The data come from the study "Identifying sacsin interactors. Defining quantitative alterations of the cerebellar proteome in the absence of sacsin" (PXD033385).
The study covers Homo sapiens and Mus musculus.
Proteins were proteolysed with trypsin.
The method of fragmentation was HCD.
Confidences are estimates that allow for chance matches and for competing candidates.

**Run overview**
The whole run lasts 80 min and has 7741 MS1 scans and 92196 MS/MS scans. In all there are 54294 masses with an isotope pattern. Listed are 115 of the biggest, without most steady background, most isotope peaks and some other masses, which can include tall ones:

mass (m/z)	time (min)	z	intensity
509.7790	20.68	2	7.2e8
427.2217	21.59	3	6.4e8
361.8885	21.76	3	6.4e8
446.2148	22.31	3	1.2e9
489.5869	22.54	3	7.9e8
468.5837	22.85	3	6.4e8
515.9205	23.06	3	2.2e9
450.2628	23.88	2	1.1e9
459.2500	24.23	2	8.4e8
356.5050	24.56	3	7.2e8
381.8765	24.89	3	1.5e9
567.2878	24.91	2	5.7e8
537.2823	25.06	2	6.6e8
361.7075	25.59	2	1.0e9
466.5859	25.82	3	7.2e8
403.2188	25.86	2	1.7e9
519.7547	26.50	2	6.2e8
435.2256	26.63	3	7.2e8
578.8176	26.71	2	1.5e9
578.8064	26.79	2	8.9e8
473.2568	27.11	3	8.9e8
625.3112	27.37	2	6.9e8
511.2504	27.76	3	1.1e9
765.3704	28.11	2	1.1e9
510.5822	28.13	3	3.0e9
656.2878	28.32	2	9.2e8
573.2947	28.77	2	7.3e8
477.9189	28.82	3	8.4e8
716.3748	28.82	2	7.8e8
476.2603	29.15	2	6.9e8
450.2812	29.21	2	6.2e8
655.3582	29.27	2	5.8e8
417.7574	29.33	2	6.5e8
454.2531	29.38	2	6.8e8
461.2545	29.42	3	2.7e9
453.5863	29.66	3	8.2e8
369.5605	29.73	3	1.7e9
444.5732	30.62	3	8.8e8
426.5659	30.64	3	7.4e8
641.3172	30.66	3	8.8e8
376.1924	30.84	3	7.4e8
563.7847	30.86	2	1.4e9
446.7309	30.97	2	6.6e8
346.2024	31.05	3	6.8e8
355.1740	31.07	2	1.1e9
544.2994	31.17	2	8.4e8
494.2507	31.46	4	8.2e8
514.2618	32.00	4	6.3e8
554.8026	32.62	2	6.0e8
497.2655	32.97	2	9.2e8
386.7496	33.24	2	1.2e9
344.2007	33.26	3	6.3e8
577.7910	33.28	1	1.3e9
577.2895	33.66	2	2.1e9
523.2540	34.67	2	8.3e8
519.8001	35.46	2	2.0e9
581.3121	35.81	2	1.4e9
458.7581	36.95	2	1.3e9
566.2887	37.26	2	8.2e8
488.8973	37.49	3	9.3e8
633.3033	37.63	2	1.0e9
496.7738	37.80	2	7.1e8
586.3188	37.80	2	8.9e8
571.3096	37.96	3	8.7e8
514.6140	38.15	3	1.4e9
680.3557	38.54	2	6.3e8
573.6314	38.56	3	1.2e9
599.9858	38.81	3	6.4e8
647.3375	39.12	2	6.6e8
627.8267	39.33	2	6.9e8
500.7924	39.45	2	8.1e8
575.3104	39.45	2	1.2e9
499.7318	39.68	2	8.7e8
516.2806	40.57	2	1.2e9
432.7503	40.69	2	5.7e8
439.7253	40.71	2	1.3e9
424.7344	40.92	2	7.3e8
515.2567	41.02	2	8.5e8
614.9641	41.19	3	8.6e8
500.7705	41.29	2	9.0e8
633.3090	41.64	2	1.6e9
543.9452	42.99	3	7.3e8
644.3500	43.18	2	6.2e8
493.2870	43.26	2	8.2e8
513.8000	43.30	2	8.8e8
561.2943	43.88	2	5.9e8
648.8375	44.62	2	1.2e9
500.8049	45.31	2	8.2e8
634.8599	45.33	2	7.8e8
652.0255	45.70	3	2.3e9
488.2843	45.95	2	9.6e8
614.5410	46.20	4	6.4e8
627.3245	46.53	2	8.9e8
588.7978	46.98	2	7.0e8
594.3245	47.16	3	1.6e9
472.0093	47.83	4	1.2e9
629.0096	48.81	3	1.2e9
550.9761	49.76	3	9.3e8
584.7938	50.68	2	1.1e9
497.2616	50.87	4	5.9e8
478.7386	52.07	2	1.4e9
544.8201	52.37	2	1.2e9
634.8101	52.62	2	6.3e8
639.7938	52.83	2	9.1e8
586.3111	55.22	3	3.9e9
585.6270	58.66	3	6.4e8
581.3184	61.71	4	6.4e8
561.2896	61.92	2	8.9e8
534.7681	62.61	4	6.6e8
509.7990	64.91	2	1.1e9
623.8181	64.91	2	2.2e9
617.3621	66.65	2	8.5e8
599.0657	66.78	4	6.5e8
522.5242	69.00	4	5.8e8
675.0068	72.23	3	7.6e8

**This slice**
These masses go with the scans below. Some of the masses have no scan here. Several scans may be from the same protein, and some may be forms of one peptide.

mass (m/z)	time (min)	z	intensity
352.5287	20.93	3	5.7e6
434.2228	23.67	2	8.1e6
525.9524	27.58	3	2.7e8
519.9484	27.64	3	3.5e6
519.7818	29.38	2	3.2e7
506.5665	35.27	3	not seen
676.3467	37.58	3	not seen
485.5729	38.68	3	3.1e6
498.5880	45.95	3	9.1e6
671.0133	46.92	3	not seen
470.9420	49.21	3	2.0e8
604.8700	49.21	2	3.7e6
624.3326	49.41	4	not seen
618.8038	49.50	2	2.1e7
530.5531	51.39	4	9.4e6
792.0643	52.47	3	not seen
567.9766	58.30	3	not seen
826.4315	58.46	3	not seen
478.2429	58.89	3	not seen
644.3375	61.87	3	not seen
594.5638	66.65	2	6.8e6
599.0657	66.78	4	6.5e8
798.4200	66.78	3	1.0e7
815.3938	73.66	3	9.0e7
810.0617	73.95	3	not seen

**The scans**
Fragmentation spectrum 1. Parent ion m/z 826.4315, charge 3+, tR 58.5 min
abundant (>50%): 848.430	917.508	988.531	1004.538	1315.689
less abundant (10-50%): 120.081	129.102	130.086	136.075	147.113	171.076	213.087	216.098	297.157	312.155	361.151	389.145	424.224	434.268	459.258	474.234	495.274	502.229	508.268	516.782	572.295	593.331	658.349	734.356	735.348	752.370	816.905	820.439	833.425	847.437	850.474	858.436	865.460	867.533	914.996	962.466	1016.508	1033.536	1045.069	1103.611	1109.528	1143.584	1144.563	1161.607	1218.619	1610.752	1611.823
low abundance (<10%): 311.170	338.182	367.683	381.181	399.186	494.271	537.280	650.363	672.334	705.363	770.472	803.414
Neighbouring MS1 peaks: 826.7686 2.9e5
Proposed peptides:
1. (pyro)-QNYLFEQYREQKPPATQLLK - fairly confident
Source protein: Cysteine--tRNA ligase, cytoplasmic (Cars1, Q9ER72)
Peak annotations:
imm. F 120.081
y1-H2O 129.102
y1-NH3 130.086
imm. Y 136.075
y1 147.113
a3 361.151
b3 389.145
internal YLF 424.224
y8²⁺ 434.268
a4 474.234
b4 502.229
y7 770.472
y14²⁺ 850.474
y8 867.533
y15²⁺ 914.996
y16²⁺ 988.531
y17²⁺ 1045.069
b12 1610.752
Probably co-isolated: QSLAQSHLPAQPDVSPNIFEAVK/3 at m/z 826.10, with b2 216.098, y5 593.331, b7 752.370, y8 917.508, y9 1004.538, b10 1033.536, y10 1103.611, y12 1315.689, y15 1611.823

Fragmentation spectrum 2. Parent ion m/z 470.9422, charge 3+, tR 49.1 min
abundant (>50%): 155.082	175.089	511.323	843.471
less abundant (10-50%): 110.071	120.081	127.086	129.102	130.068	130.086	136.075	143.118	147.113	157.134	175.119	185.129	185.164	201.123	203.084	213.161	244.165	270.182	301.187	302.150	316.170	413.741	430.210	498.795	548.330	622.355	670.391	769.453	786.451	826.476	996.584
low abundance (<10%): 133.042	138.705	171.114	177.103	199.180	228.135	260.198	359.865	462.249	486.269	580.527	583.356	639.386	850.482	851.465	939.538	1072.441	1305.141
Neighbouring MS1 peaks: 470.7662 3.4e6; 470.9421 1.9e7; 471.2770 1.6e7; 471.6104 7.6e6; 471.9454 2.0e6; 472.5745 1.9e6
Proposed peptides:
1. MALVGLGVSHSVLK - confident
Source protein: Cytochrome b-c1 complex subunit 2, mitochondrial (Uqcrc2, Q9DB77)
Peak annotations:
imm. H 110.071
y1-H2O 129.102
y1-NH3 130.086
y1 147.113
a2 175.089
b2 203.084
internal GLG 228.135
y2 260.198
internal LVG 270.182
b3 316.170
y8²⁺ 413.741
y10²⁺ 498.795
y11²⁺ 548.330
y5 583.356
y6 670.391
y7 769.453
y8 826.476
y10 996.584

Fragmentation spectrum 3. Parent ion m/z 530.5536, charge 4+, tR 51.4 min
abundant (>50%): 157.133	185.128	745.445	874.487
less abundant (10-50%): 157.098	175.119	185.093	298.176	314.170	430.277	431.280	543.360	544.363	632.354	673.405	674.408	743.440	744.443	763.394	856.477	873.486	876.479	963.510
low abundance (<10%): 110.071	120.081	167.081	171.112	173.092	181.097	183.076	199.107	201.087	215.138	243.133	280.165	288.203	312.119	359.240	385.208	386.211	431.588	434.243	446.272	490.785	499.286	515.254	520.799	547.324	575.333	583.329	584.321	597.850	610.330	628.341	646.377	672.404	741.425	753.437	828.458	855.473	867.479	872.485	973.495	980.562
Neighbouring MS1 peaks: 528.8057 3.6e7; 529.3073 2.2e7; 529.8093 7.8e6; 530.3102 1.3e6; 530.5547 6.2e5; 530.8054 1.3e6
Proposed peptides:
1. LREQTLSPTIINGLHSIAR - fairly confident
Source protein: Protein transport protein Sec31A (Sec31a, Q3UPL0)
Peak annotations:
imm. H 110.071
y1 175.119
y3 359.240
y8²⁺ 434.243
y4 446.272
y9²⁺ 490.785
y10²⁺ 547.324
y5 583.329
y11²⁺ 597.850
b5-H2O 610.330
b5 628.341
y12²⁺ 646.377
b6 741.425
y7 753.437
b7 828.458
y8 867.479
y9 980.562

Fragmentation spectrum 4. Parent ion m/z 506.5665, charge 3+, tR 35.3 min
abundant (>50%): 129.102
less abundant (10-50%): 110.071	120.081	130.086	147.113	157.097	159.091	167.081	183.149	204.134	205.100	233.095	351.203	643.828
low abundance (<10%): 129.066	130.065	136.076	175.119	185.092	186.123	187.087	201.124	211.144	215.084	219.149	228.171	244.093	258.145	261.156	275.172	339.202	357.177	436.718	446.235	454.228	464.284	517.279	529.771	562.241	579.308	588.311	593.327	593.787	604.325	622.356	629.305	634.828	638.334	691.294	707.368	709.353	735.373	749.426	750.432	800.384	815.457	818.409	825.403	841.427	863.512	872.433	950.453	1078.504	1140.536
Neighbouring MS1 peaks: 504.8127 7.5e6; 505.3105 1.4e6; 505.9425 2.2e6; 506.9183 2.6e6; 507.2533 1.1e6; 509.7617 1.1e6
Proposed peptides:
1. EMAGAWHMTVEQK - confident
Source protein: Phosphatidylinositol 4-kinase alpha (Pi4ka, E9Q3L2)
Peak annotations:
imm. H 110.071
y1-H2O 129.102
y1-NH3 130.086
y1 147.113
imm. W 159.091
a2 233.095
y2-NH3 258.145
y2 275.172
internal VEQ 357.177
y7²⁺ 436.718
y10²⁺ 593.787
y5 604.325
y11²⁺ 629.305
y6 735.373
y7 872.433

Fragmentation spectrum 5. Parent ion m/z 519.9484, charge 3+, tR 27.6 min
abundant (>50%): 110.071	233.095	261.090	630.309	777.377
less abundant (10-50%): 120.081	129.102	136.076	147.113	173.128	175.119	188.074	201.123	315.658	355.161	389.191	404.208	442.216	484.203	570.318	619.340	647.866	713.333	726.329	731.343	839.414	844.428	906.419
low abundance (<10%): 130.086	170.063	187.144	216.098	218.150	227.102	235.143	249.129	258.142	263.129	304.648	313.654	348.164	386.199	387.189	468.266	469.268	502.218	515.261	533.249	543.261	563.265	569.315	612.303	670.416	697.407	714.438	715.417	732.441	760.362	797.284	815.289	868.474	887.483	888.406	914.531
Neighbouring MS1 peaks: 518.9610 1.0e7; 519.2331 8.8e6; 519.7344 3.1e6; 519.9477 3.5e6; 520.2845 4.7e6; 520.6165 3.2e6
Proposed peptides: unidentified

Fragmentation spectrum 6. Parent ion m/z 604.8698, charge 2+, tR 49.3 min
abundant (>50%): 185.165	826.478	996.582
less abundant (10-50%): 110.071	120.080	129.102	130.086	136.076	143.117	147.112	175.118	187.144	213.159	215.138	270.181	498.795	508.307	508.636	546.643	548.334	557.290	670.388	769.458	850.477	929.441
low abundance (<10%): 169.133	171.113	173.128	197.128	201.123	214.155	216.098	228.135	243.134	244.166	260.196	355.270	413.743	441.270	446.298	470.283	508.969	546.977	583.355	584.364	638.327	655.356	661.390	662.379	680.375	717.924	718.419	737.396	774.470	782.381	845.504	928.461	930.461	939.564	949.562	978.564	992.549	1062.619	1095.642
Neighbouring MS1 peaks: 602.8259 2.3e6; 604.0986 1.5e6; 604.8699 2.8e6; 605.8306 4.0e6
Relative to scan 2, this peptide measures about 202.08 Da lighter. The two peak together, so the shorter may have broken off the longer in the ion source. Shared peaks include that scan's y5, y6, y7, y8, y8²⁺, y10, y10²⁺ and y11²⁺.
Proposed peptides:
1. LVGLGVSHSVLK - confident
Source protein: Cytochrome b-c1 complex subunit 2, mitochondrial (Uqcrc2, Q9DB77)
Peak annotations:
imm. H 110.071
y1-H2O 129.102
y1-NH3 130.086
internal GL-CO 143.117
y1 147.112
internal GL 171.113
a2 185.165
b2 213.159
internal GLG 228.135
y2 260.196
b3 270.181
y8²⁺ 413.743
y4 446.298
y9²⁺ 470.283
y10²⁺ 498.795
y11²⁺ 548.334
y5 583.355
y6 670.388
y7 769.458
y8 826.478
b9 850.477
y9 939.564
y10-H2O 978.564
y10 996.582
y11 1095.642

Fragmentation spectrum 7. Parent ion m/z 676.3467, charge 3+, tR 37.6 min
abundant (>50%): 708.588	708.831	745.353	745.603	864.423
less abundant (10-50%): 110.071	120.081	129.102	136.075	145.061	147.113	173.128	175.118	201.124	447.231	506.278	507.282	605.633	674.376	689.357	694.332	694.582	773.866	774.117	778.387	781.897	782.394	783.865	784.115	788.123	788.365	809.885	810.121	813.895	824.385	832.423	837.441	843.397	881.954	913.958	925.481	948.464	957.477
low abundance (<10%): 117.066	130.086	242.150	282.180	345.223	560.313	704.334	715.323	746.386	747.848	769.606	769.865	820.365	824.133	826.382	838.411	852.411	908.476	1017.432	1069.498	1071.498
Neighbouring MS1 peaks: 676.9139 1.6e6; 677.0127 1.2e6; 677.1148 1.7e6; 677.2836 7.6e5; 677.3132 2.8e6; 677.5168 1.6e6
Proposed peptides:
1. LSVTATRENM(ox)AYTVEGIR - confident
Source protein: Cytochrome b-c1 complex subunit 2, mitochondrial (Uqcrc2, Q9DB77)
Peak annotations:
imm. Y 136.075
a2 173.128
y1 175.118
b2 201.124
b3-H2O 282.180
y3 345.223
y6 674.376
y13-NH3²⁺ 769.865
y13²⁺ 778.387
y14-CH4SO²⁺ 781.897
y14-CH4SO²⁺+i 782.394
y14²⁺ 813.895
y15-CH4SO²⁺ 832.423
y7 837.441
y15²⁺ 864.423
y16-CH4SO²⁺ 881.954
y8 908.476
y16²⁺ 913.958
y17-H2O²⁺ 948.464
y17²⁺ 957.477

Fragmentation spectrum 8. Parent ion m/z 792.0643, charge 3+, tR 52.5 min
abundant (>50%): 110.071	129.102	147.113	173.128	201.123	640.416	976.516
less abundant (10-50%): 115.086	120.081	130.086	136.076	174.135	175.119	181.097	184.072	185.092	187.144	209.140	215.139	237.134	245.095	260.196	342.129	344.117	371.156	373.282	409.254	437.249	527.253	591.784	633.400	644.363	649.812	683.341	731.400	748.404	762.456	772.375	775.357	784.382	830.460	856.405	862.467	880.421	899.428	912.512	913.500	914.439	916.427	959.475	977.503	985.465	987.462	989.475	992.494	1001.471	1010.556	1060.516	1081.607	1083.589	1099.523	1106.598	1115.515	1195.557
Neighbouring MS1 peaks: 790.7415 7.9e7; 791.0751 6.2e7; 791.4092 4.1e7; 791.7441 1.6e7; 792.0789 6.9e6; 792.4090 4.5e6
Proposed peptides: not identified

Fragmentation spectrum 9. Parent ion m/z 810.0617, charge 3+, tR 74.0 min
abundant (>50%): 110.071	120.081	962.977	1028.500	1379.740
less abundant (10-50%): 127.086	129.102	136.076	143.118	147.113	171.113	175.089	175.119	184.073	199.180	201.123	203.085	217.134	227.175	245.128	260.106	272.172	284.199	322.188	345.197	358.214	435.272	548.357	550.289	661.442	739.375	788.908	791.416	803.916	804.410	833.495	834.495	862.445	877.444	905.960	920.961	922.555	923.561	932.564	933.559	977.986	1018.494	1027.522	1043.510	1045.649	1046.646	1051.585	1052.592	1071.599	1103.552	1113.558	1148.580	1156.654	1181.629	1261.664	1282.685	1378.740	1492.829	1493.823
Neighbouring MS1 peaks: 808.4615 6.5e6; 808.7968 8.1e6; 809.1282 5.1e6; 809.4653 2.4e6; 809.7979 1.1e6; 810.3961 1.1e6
Proposed peptides:
1. AMGIMNSFVNDIFERIAGEASR - fairly confident
Source protein: Histone H2B type 1-C/E/G (H2bc4, Q6ZWY9) (or a close relative)
Peak annotations:
imm. F 120.081
a2 175.089
y1 175.119
b2 203.085
y2-NH3 245.128
b3 260.106
y13²⁺ 739.375
y14²⁺ 788.908
y15²⁺ 862.445
y16²⁺ 905.960
y17²⁺ 962.977
y18²⁺ 1028.500
y20²⁺ 1113.558

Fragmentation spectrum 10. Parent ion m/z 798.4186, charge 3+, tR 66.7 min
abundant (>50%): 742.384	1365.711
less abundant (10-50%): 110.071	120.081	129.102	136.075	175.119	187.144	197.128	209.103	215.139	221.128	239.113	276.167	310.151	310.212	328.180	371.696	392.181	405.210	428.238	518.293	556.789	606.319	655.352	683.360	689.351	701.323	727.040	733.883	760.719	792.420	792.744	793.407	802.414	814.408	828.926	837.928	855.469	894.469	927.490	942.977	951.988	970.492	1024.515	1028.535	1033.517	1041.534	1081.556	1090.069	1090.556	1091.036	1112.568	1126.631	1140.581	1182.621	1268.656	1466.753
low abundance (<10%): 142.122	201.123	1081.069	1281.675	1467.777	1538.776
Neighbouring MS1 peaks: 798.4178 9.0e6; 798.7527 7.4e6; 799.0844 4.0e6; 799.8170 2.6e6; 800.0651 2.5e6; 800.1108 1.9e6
Proposed peptides:
1. LTLYDIAHTPGVAADLSHIETR - confident
Source protein: Malate dehydrogenase, mitochondrial (Mdh2, P08249)
Peak annotations:
imm. H 110.071
imm. Y 136.075
y1 175.119
a2 187.144
b2-H2O 197.128
internal LS 201.123
internal AH 209.103
b2 215.139
internal HT 239.113
y2 276.167
internal AHT 310.151
b3-H2O 310.212
y5²⁺ 328.180
y6²⁺ 371.696
internal LYD 392.181
y3 405.210
y7²⁺ 428.238
y4 518.293
y10²⁺ 556.789
b5 606.319
y5 655.352
y13²⁺ 683.360
y19³⁺ 689.351
y20³⁺ 727.040
y14²⁺ 733.883
y6 742.384
parent-H2O³⁺ 792.420
parent-NH3³⁺ 792.744
y15-H2O²⁺ 793.407
y15²⁺ 802.414
y16-H2O²⁺ 828.926
y16²⁺ 837.928
y7 855.469
y17²⁺ 894.469
b8 927.490
y18-H2O²⁺ 942.977
y18²⁺ 951.988
y8 970.492
y9-NH3 1024.515
b9 1028.535
y19²⁺ 1033.517
y9 1041.534
y20-H2O²⁺ 1081.069
y20-NH3²⁺ 1081.556
y20²⁺ 1090.069
y10 1112.568
y21²⁺ 1140.581
b11 1182.621
y12 1268.656
b12 1281.675
y13 1365.711
y14 1466.753
b15 1538.776

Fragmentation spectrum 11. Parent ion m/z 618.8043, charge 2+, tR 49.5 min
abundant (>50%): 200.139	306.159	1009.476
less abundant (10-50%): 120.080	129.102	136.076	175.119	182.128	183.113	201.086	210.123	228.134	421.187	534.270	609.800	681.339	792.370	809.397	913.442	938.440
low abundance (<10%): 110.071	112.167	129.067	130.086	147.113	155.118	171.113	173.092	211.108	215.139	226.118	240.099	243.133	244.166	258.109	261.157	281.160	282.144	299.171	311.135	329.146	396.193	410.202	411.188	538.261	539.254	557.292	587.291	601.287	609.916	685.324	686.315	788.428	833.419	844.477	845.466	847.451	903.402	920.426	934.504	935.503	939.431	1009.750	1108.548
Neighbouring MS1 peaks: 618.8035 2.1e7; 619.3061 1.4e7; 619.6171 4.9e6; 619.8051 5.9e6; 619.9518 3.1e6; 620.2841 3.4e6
Proposed peptides:
1. QVAEQFLN(deam)MR - confident
Source protein: Cytochrome b-c1 complex subunit 2, mitochondrial (Uqcrc2, Q9DB77)
Peak annotations:
imm. F 120.080
internal VA 171.113
internal AE-CO 173.092
y1 175.119
a2 200.139
internal AE 201.086
b2-H2O 210.123
b2-NH3 211.108
b2 228.134
internal EQ-H2O 240.099
internal EQ 258.109
b3-H2O 281.160
b3-NH3 282.144
b3 299.171
y2 306.159
internal AEQ-H2O 311.135
internal AEQ 329.146
b4-H2O 410.202
b4-NH3 411.188
y3 421.187
y4 534.270
b5-H2O 538.261
parent-H2O²⁺ 609.800
y5 681.339
b6-H2O 685.324
b6-NH3 686.315
y6-NH3 792.370
y6 809.397
b8-H2O 913.442
y7-H2O 920.426
y7 938.440
y8 1009.476
y9 1108.548

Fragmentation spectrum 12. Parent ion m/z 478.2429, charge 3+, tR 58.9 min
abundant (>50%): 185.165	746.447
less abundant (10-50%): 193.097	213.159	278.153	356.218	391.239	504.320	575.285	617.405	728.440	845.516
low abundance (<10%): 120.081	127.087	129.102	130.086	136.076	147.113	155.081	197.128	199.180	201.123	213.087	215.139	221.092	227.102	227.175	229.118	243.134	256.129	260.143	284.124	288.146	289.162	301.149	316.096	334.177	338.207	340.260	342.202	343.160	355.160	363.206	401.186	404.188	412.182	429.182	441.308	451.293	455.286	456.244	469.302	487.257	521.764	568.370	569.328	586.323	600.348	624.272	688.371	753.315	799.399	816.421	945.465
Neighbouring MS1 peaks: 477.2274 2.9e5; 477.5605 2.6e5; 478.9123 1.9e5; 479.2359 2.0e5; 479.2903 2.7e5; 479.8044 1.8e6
Proposed peptides:
1. GYLGPEQLPDCLK - fairly confident
Source protein: Malate dehydrogenase, mitochondrial (Mdh2, P08249)
Peak annotations:
y1-H2O 129.102
y1-NH3 130.086
imm. Y 136.076
y1 147.113
a2 193.097
b2 221.092
y5²⁺ 288.146
b3 334.177
y3 363.206
y9²⁺ 521.764
y5 575.285
y6 688.371
y7-NH3 799.399
y7 816.421
y8 945.465

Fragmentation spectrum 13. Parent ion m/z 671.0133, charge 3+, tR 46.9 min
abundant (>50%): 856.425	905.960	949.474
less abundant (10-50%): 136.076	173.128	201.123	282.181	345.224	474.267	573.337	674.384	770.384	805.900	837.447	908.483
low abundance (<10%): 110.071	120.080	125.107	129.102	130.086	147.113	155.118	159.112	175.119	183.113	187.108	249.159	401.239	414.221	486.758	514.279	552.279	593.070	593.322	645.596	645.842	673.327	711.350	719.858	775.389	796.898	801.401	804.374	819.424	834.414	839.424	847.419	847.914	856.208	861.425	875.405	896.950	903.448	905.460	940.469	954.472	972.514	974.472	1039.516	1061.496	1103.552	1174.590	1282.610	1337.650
Against scan 7, the neutral mass is about 16.00 Da lighter. Shared peaks include scan 7's b2, y1, y3, y6, y7 and y8. Moved by the same mass, divided by the ion's charge: scan 7's y13²⁺ to 770.384, y14²⁺ to 805.900, y15²⁺ to 856.425, y16²⁺ to 905.960, y17²⁺ to 949.474.
Proposed peptides:
1. LSVTATRENMAYTVEGIR - confident
Source protein: Cytochrome b-c1 complex subunit 2, mitochondrial (Uqcrc2, Q9DB77)
Peak annotations:
imm. Y 136.076
internal SV-CO 159.112
a2 173.128
y1 175.119
b2-H2O 183.113
internal SV 187.108
b2 201.123
b3-H2O 282.181
y3 345.224
b4 401.239
y4 474.267
b9²⁺ 486.758
b10²⁺ 552.279
y5 573.337
y6 674.384
b13²⁺ 719.858
y13²⁺ 770.384
y14-H2O²⁺ 796.898
y14²⁺ 805.900
y7 837.447
y15-H2O²⁺ 847.419
y15-NH3²⁺ 847.914
y15²⁺ 856.425
y16-H2O²⁺ 896.950
y16²⁺ 905.960
y8 908.483
y17-H2O²⁺ 940.469
y17²⁺ 949.474
b9 972.514
y9 1039.516
b10 1103.552
b11 1174.590
y11 1282.610
b12 1337.650

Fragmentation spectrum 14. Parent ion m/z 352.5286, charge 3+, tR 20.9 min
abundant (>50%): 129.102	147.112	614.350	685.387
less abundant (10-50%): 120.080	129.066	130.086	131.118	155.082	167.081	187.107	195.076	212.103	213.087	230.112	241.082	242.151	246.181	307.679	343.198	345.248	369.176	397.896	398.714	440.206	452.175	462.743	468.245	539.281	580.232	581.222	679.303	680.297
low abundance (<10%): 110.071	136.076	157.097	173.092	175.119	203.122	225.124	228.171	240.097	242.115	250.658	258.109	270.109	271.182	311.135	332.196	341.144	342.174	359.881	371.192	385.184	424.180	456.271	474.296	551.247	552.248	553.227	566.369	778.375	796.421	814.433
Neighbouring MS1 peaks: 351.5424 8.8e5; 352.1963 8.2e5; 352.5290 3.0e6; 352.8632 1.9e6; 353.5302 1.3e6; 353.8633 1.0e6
Proposed peptides:
1. IQEAGT(-h2o)EVVK - fairly confident
Source protein: Malate dehydrogenase, mitochondrial (Mdh2, P08249)
Peak annotations:
internal AG 129.066
y1-H2O 129.102
y1-NH3 130.086
y1 147.112
internal T(-h2o)E-H2O 195.076
internal AGT(-h2o) 212.103
internal T(-h2o)E 213.087
b2-NH3 225.124
y2-H2O 228.171
internal QE-CO 230.112
internal QE-H2O 240.097
b2 242.151
y2 246.181
internal QE 258.109
internal GT(-h2o)E 270.109
y6²⁺ 307.679
internal EAGT(-h2o) 341.144
y7²⁺ 343.198
y3 345.248
internal GT(-h2o)EV 369.176
b3 371.192
y8-H2O²⁺ 398.714
y9-H2O²⁺ 462.743
y4 474.296
y6 614.350
y7 685.387
y8-H2O 796.421
y8 814.433

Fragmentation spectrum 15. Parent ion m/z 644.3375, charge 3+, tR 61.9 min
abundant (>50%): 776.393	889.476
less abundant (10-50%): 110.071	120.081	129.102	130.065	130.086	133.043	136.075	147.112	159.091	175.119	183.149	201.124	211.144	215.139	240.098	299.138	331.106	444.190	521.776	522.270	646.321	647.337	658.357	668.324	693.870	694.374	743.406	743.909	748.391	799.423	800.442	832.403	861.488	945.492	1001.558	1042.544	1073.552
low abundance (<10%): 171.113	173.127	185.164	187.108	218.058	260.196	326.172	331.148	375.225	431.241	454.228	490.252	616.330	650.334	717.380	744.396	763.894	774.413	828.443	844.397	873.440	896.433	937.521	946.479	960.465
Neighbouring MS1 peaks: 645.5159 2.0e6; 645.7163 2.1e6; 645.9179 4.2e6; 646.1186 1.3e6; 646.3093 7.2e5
Proposed peptides:
1. TFRIEEIPLDQVDIDK - fairly confident
Source protein: Ubiquitin carboxyl-terminal hydrolase 7 (Usp7, Q6A4J8)
Peak annotations:
imm. F 120.081
y1-H2O 129.102
y1-NH3 130.086
y1 147.112
internal PLD 326.172
y3 375.225
internal PLDQ 454.228
y4 490.252
y9²⁺ 521.776
internal PLDQVD 668.324
y6 717.380
b6 776.393
y7 832.403
a7 861.488
b7 889.476
y8 945.492
y9 1042.544

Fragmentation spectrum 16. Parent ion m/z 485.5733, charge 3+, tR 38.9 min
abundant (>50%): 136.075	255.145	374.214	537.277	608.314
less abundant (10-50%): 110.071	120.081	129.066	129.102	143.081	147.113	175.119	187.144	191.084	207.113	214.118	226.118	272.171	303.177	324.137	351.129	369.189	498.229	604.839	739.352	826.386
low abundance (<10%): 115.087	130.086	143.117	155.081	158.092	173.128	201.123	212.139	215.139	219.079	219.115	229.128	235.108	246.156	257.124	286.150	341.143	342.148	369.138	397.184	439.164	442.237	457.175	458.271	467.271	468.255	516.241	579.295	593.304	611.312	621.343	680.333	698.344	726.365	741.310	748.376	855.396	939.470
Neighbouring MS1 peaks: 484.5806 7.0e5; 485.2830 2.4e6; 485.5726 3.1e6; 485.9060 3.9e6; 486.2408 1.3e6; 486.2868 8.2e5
Proposed peptides:
1. AGAGSATLSMAYAGAR - confident
Source protein: Malate dehydrogenase, mitochondrial (Mdh2, P08249)
Peak annotations:
b2 129.066
imm. Y 136.075
y1-NH3 158.092
internal LS-CO 173.128
y1 175.119
internal TL-CO 187.144
internal SM-CO 191.084
internal LS 201.123
internal AY-CO 207.113
internal TL 215.139
internal SM 219.079
y2-NH3 229.128
internal AY 235.108
y2 246.156
b4 257.124
y3-NH3 286.150
y3 303.177
y4 374.214
b6-H2O 397.184
b7-H2O 498.229
b7 516.241
y5 537.277
y6 608.314
b8-H2O 611.312
b9-H2O 698.344
y7 739.352
y8 826.386
y9 939.470

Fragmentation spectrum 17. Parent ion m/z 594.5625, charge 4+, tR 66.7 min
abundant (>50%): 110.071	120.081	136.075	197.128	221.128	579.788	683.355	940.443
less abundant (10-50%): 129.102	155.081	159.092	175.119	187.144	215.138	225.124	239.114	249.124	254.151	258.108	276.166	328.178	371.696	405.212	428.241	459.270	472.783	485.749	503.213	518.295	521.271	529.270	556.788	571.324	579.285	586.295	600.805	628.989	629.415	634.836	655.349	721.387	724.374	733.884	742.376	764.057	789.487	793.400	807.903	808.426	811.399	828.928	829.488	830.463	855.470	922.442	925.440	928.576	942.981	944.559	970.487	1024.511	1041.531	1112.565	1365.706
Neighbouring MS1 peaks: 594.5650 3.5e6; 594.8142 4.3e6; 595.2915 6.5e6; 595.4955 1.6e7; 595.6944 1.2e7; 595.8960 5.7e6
Compared with scan 10, the neutral mass is about 18.01 Da lighter. Recurring here: scan 10's y7, y7²⁺, y8, y9, y10, y10²⁺, y13 and y13²⁺. Moved by the same mass, divided by the ion's charge: that scan's y15²⁺ to 793.400, y16²⁺ to 828.928, y18²⁺ to 942.981, y19²⁺ to 1024.511.
Proposed peptides:
1. LTLYDIAHT(-h2o)PGVAADLSHIETR - tentative
2. LTLYD(-h2o)IAHTPGVAADLSHIETR - doubtful
Source protein: Malate dehydrogenase, mitochondrial (Mdh2, P08249), if the peptide is right
Peak annotations, taking the likeliest candidate:
imm. H 110.071
imm. Y 136.075
internal PG 155.081
y1 175.119
a2 187.144
b2-H2O 197.128
b2 215.138
internal PGV 254.151
internal AAD 258.108
y2 276.166
y5²⁺ 328.178
y6²⁺ 371.696
y3 405.212
y7²⁺ 428.241
y8²⁺ 485.749
y4 518.295
y9²⁺ 521.271
y15³⁺ 529.270
y10²⁺ 556.788
y18³⁺ 628.989
y12²⁺ 634.836
y5 655.349
y13²⁺ 683.355
y6-H2O 724.374
y6 742.376
y15²⁺ 793.400
b16-H2O²⁺ 808.426
y16²⁺ 828.928
y7 855.470
y18²⁺ 942.981
y8 970.487
y19²⁺ 1024.511
y9 1041.531
y10 1112.565
y13 1365.706

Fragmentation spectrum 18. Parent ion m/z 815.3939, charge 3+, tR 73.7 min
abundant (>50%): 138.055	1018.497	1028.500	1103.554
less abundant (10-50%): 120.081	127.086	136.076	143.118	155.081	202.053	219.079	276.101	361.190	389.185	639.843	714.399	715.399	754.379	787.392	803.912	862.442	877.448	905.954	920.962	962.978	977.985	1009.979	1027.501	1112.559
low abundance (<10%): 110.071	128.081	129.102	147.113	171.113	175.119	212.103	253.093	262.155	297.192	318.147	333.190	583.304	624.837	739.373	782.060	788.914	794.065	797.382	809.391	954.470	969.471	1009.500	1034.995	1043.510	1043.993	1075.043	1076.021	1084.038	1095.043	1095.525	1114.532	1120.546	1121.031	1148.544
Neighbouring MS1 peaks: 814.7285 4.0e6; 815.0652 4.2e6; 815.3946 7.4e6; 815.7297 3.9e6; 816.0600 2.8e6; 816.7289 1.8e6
Relative to scan 9, this peptide measures about 16.00 Da heavier. Recurring here: scan 9's y1, y13²⁺, y14²⁺, y15²⁺, y16²⁺, y17²⁺ and y18²⁺. Shifted by that mass: scan 9's b2 to 219.079, b3 to 276.101.
Proposed peptides:
1. AM(ox)GIMNSFVNDIFERIAGEASR - confident
Source protein: Histone H2B type 1-C/E/G (H2bc4, Q6ZWY9) (or a close relative)
Peak annotations:
imm. F 120.081
b2-CH4SO 155.081
y1 175.119
b3-CH4SO 212.103
b2 219.079
b3 276.101
internal M(ox)GI 318.147
y3 333.190
a4 361.190
b4 389.185
y11²⁺ 624.837
y13²⁺ 739.373
y14²⁺ 788.914
parent-CH4SO³⁺ 794.065
parent-H2O³⁺ 809.391
y15²⁺ 862.442
y16²⁺ 905.954
y17²⁺ 962.978
y18²⁺ 1028.500

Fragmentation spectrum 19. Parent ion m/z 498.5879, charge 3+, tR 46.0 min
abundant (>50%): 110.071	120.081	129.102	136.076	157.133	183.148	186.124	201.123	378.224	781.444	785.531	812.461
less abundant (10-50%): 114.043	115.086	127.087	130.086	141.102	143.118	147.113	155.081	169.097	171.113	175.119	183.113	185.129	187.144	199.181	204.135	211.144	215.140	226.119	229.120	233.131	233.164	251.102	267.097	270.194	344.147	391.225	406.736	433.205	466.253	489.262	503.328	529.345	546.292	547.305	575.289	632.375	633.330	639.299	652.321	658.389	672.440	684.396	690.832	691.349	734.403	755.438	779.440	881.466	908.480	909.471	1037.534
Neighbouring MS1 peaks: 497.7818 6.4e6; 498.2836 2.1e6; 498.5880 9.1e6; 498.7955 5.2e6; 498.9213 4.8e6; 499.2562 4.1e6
Proposed peptides:
1. LDDIEEFESIRK - confident
Source protein: Anaphase-promoting complex subunit CDC26 (Cdc26, Q99JP4)
Peak annotations:
imm. F 120.081
y1-H2O 129.102
y1-NH3 130.086
y1 147.113
a2 201.123
b2 229.120
b3 344.147
y4 503.328
y5 632.375
y10²⁺ 633.330
y11²⁺ 690.832
y6 779.440
y7 908.480
y8 1037.534
Probably co-isolated: ALGPEQLLR/2 at m/z 498.79, with y1 175.119, b2 185.129, y4 529.345, y5 658.389, y6 755.438, y7 812.461

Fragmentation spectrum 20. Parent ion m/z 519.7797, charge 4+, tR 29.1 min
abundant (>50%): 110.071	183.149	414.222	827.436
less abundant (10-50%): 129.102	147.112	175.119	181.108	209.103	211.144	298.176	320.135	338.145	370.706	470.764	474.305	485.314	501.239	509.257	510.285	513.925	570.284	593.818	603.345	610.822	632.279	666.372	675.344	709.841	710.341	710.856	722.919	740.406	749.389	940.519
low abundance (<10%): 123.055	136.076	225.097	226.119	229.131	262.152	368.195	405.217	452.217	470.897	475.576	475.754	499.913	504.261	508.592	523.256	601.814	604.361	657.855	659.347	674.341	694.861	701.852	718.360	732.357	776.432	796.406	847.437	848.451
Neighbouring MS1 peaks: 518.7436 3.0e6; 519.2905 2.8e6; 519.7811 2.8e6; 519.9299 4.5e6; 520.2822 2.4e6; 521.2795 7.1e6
Proposed peptides:
1. SREQMINDRIGYKPQLK - fairly confident
Source protein: Anaphase-promoting complex subunit CDC26 (Cdc26, Q99JP4)
Peak annotations:
y1-H2O 129.102
imm. Y 136.076
y1 147.112
y4 485.314
b4 501.239
b5 632.279
y11-NH3²⁺ 657.855
y11²⁺ 666.372
y12²⁺ 722.919
b12²⁺ 732.357
b13²⁺ 796.406

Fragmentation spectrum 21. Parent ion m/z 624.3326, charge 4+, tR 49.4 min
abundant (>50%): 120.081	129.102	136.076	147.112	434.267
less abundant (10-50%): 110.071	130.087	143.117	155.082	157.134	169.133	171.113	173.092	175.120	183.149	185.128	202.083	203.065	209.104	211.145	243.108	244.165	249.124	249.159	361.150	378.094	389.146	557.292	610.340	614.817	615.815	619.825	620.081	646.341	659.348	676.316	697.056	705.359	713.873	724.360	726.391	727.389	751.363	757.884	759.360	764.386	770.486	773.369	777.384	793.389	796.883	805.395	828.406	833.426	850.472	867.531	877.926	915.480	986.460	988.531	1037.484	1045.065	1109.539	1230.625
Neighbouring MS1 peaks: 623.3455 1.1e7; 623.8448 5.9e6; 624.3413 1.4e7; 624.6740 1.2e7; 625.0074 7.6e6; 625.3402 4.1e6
Compared with scan 1, this peptide measures about 17.03 Da heavier. Recurring here: scan 1's y1, y7, y8, y8²⁺, y14²⁺, y16²⁺ and y17²⁺.
Proposed peptides:
1. QNYLFEQYREQKPPATQLLK - fairly confident
Source protein: Cysteine--tRNA ligase, cytoplasmic (Cars1, Q9ER72)
Peak annotations:
imm. F 120.081
y1-H2O 129.102
y1-NH3 130.087
imm. Y 136.076
y1 147.112
internal AT-H2O 155.082
internal AT 173.092
b2 243.108
b3-NH3 389.146
y8²⁺ 434.267
y15³⁺ 610.340
parent-H2O⁴⁺ 619.825
parent-NH3⁴⁺ 620.081
y16³⁺ 659.348
y17³⁺ 697.056
y7 770.486
b12-H2O²⁺ 805.395
y14²⁺ 850.472
y8 867.531
y16²⁺ 988.531
y17²⁺ 1045.065
b18-NH3²⁺ 1109.539

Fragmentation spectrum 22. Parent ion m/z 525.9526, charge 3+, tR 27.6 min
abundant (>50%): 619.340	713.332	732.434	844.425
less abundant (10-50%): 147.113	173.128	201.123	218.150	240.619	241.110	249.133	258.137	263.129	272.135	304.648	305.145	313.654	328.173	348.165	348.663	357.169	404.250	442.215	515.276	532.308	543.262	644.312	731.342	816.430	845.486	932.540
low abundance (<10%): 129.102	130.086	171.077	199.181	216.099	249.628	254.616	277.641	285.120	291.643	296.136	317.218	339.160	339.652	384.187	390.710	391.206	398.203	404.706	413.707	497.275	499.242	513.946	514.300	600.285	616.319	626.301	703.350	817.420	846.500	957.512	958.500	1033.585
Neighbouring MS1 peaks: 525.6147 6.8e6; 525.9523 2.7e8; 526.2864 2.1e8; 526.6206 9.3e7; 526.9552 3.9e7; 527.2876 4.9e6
Proposed peptides:
1. RGNNTTSLLSQSVAK - confident
Source protein: Cytochrome b-c1 complex subunit 2, mitochondrial (Uqcrc2, Q9DB77)
Peak annotations:
y1-H2O 129.102
y1-NH3 130.086
y1 147.113
y2-NH3 201.123
internal NT 216.099
y2 218.150
b5-H2O²⁺ 263.129
b5²⁺ 272.135
b6-H2O²⁺ 313.654
y3 317.218
b3 328.173
b7-H2O²⁺ 357.169
y4 404.250
b8-H2O²⁺ 413.707
b4 442.215
y5-H2O 514.300
y5 532.308
b5 543.262
a6 616.319
y6 619.340
b6-H2O 626.301
b6 644.312
a7 703.350
b7-H2O 713.332
b7 731.342
a8 816.430
b8 844.425
y9 932.540
b9 957.512
y10 1033.585

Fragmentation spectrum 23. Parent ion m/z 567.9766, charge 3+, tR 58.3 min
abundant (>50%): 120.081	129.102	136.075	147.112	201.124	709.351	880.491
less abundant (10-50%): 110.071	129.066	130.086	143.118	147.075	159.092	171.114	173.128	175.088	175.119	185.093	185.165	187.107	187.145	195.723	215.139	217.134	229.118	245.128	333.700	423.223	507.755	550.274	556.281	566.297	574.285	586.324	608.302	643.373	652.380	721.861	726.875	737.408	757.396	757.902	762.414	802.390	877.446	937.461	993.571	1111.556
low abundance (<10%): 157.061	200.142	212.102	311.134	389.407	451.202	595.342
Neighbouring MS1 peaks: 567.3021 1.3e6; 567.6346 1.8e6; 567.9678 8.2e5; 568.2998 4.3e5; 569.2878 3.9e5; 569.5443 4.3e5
Proposed peptides:
1. DILRAPVDITGQFEK - confident
Source protein: Cysteine--tRNA ligase, cytoplasmic (Cars1, Q9ER72)
Peak annotations:
imm. F 120.081
y1-H2O 129.102
y1-NH3 130.086
y1 147.112
internal IT-CO 187.145
a2 201.124
internal IT 215.139
b2 229.118
b6²⁺ 333.700
y3 423.223
y5 608.302
y6 709.351
y13²⁺ 737.408
b8 880.491
y8 937.461
b9 993.571

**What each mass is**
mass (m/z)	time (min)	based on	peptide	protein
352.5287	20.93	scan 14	IQEAGT(-h2o)EVVK	Mdh2
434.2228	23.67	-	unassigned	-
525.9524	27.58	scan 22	RGNNTTSLLSQSVAK	Uqcrc2
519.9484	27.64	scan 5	unassigned	-
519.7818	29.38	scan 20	SREQMINDRIGYKPQLK	Cdc26
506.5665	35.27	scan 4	EMAGAWHMTVEQK	Pi4ka
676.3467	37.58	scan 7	LSVTATRENM(ox)AYTVEGIR	Uqcrc2
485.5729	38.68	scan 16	AGAGSATLSMAYAGAR	Mdh2
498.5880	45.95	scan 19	LDDIEEFESIRK	Cdc26
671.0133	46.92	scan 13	LSVTATRENMAYTVEGIR	Uqcrc2
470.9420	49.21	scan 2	MALVGLGVSHSVLK	Uqcrc2
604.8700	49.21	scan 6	LVGLGVSHSVLK	Uqcrc2
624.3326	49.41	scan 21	QNYLFEQYREQKPPATQLLK	Cars1
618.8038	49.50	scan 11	QVAEQFLN(deam)MR	Uqcrc2
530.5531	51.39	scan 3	LREQTLSPTIINGLHSIAR	Sec31a
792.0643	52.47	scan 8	unassigned	-
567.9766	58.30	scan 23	DILRAPVDITGQFEK	Cars1
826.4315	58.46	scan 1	(pyro)-QNYLFEQYREQKPPATQLLK	Cars1
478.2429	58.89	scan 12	GYLGPEQLPDCLK	Mdh2
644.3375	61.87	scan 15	TFRIEEIPLDQVDIDK	Usp7
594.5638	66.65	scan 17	LTLYDIAHT(-h2o)PGVAADLSHIETR (uncertain)	Mdh2, if the peptide is right
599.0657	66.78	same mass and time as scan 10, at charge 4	LTLYDIAHTPGVAADLSHIETR	Mdh2
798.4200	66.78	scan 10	LTLYDIAHTPGVAADLSHIETR	Mdh2
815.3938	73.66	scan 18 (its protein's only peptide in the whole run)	AM(ox)GIMNSFVNDIFERIAGEASR	H2bc4 (or a close relative) (rests on one peptide)
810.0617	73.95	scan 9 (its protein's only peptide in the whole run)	AMGIMNSFVNDIFERIAGEASR	H2bc4 (or a close relative) (rests on one peptide)

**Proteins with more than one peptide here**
- Scans 1, 21 and 23: 2 peptides of Cysteine--tRNA ligase, cytoplasmic (Cars1, Q9ER72). These scans cover residues 191-210 and 551-565 of its 831 residues.
- Scans 2, 6, 7, 11, 13 and 22: 5 peptides of Cytochrome b-c1 complex subunit 2, mitochondrial (Uqcrc2, Q9DB77). These scans cover residues 110-127, 218-241 and 301-315 of its 453 residues.
- Scans 10, 12, 14 and 16: 4 peptides of Malate dehydrogenase, mitochondrial (Mdh2, P08249). These scans cover residues 53-74, 79-91, 230-239 and 242-257 of its 338 residues. Scan 17 may belong here too.
- Scans 19 and 20: 2 peptides of Anaphase-promoting complex subunit CDC26 (Cdc26, Q99JP4). These scans cover residues 13-24 and 56-72 of its 85 residues.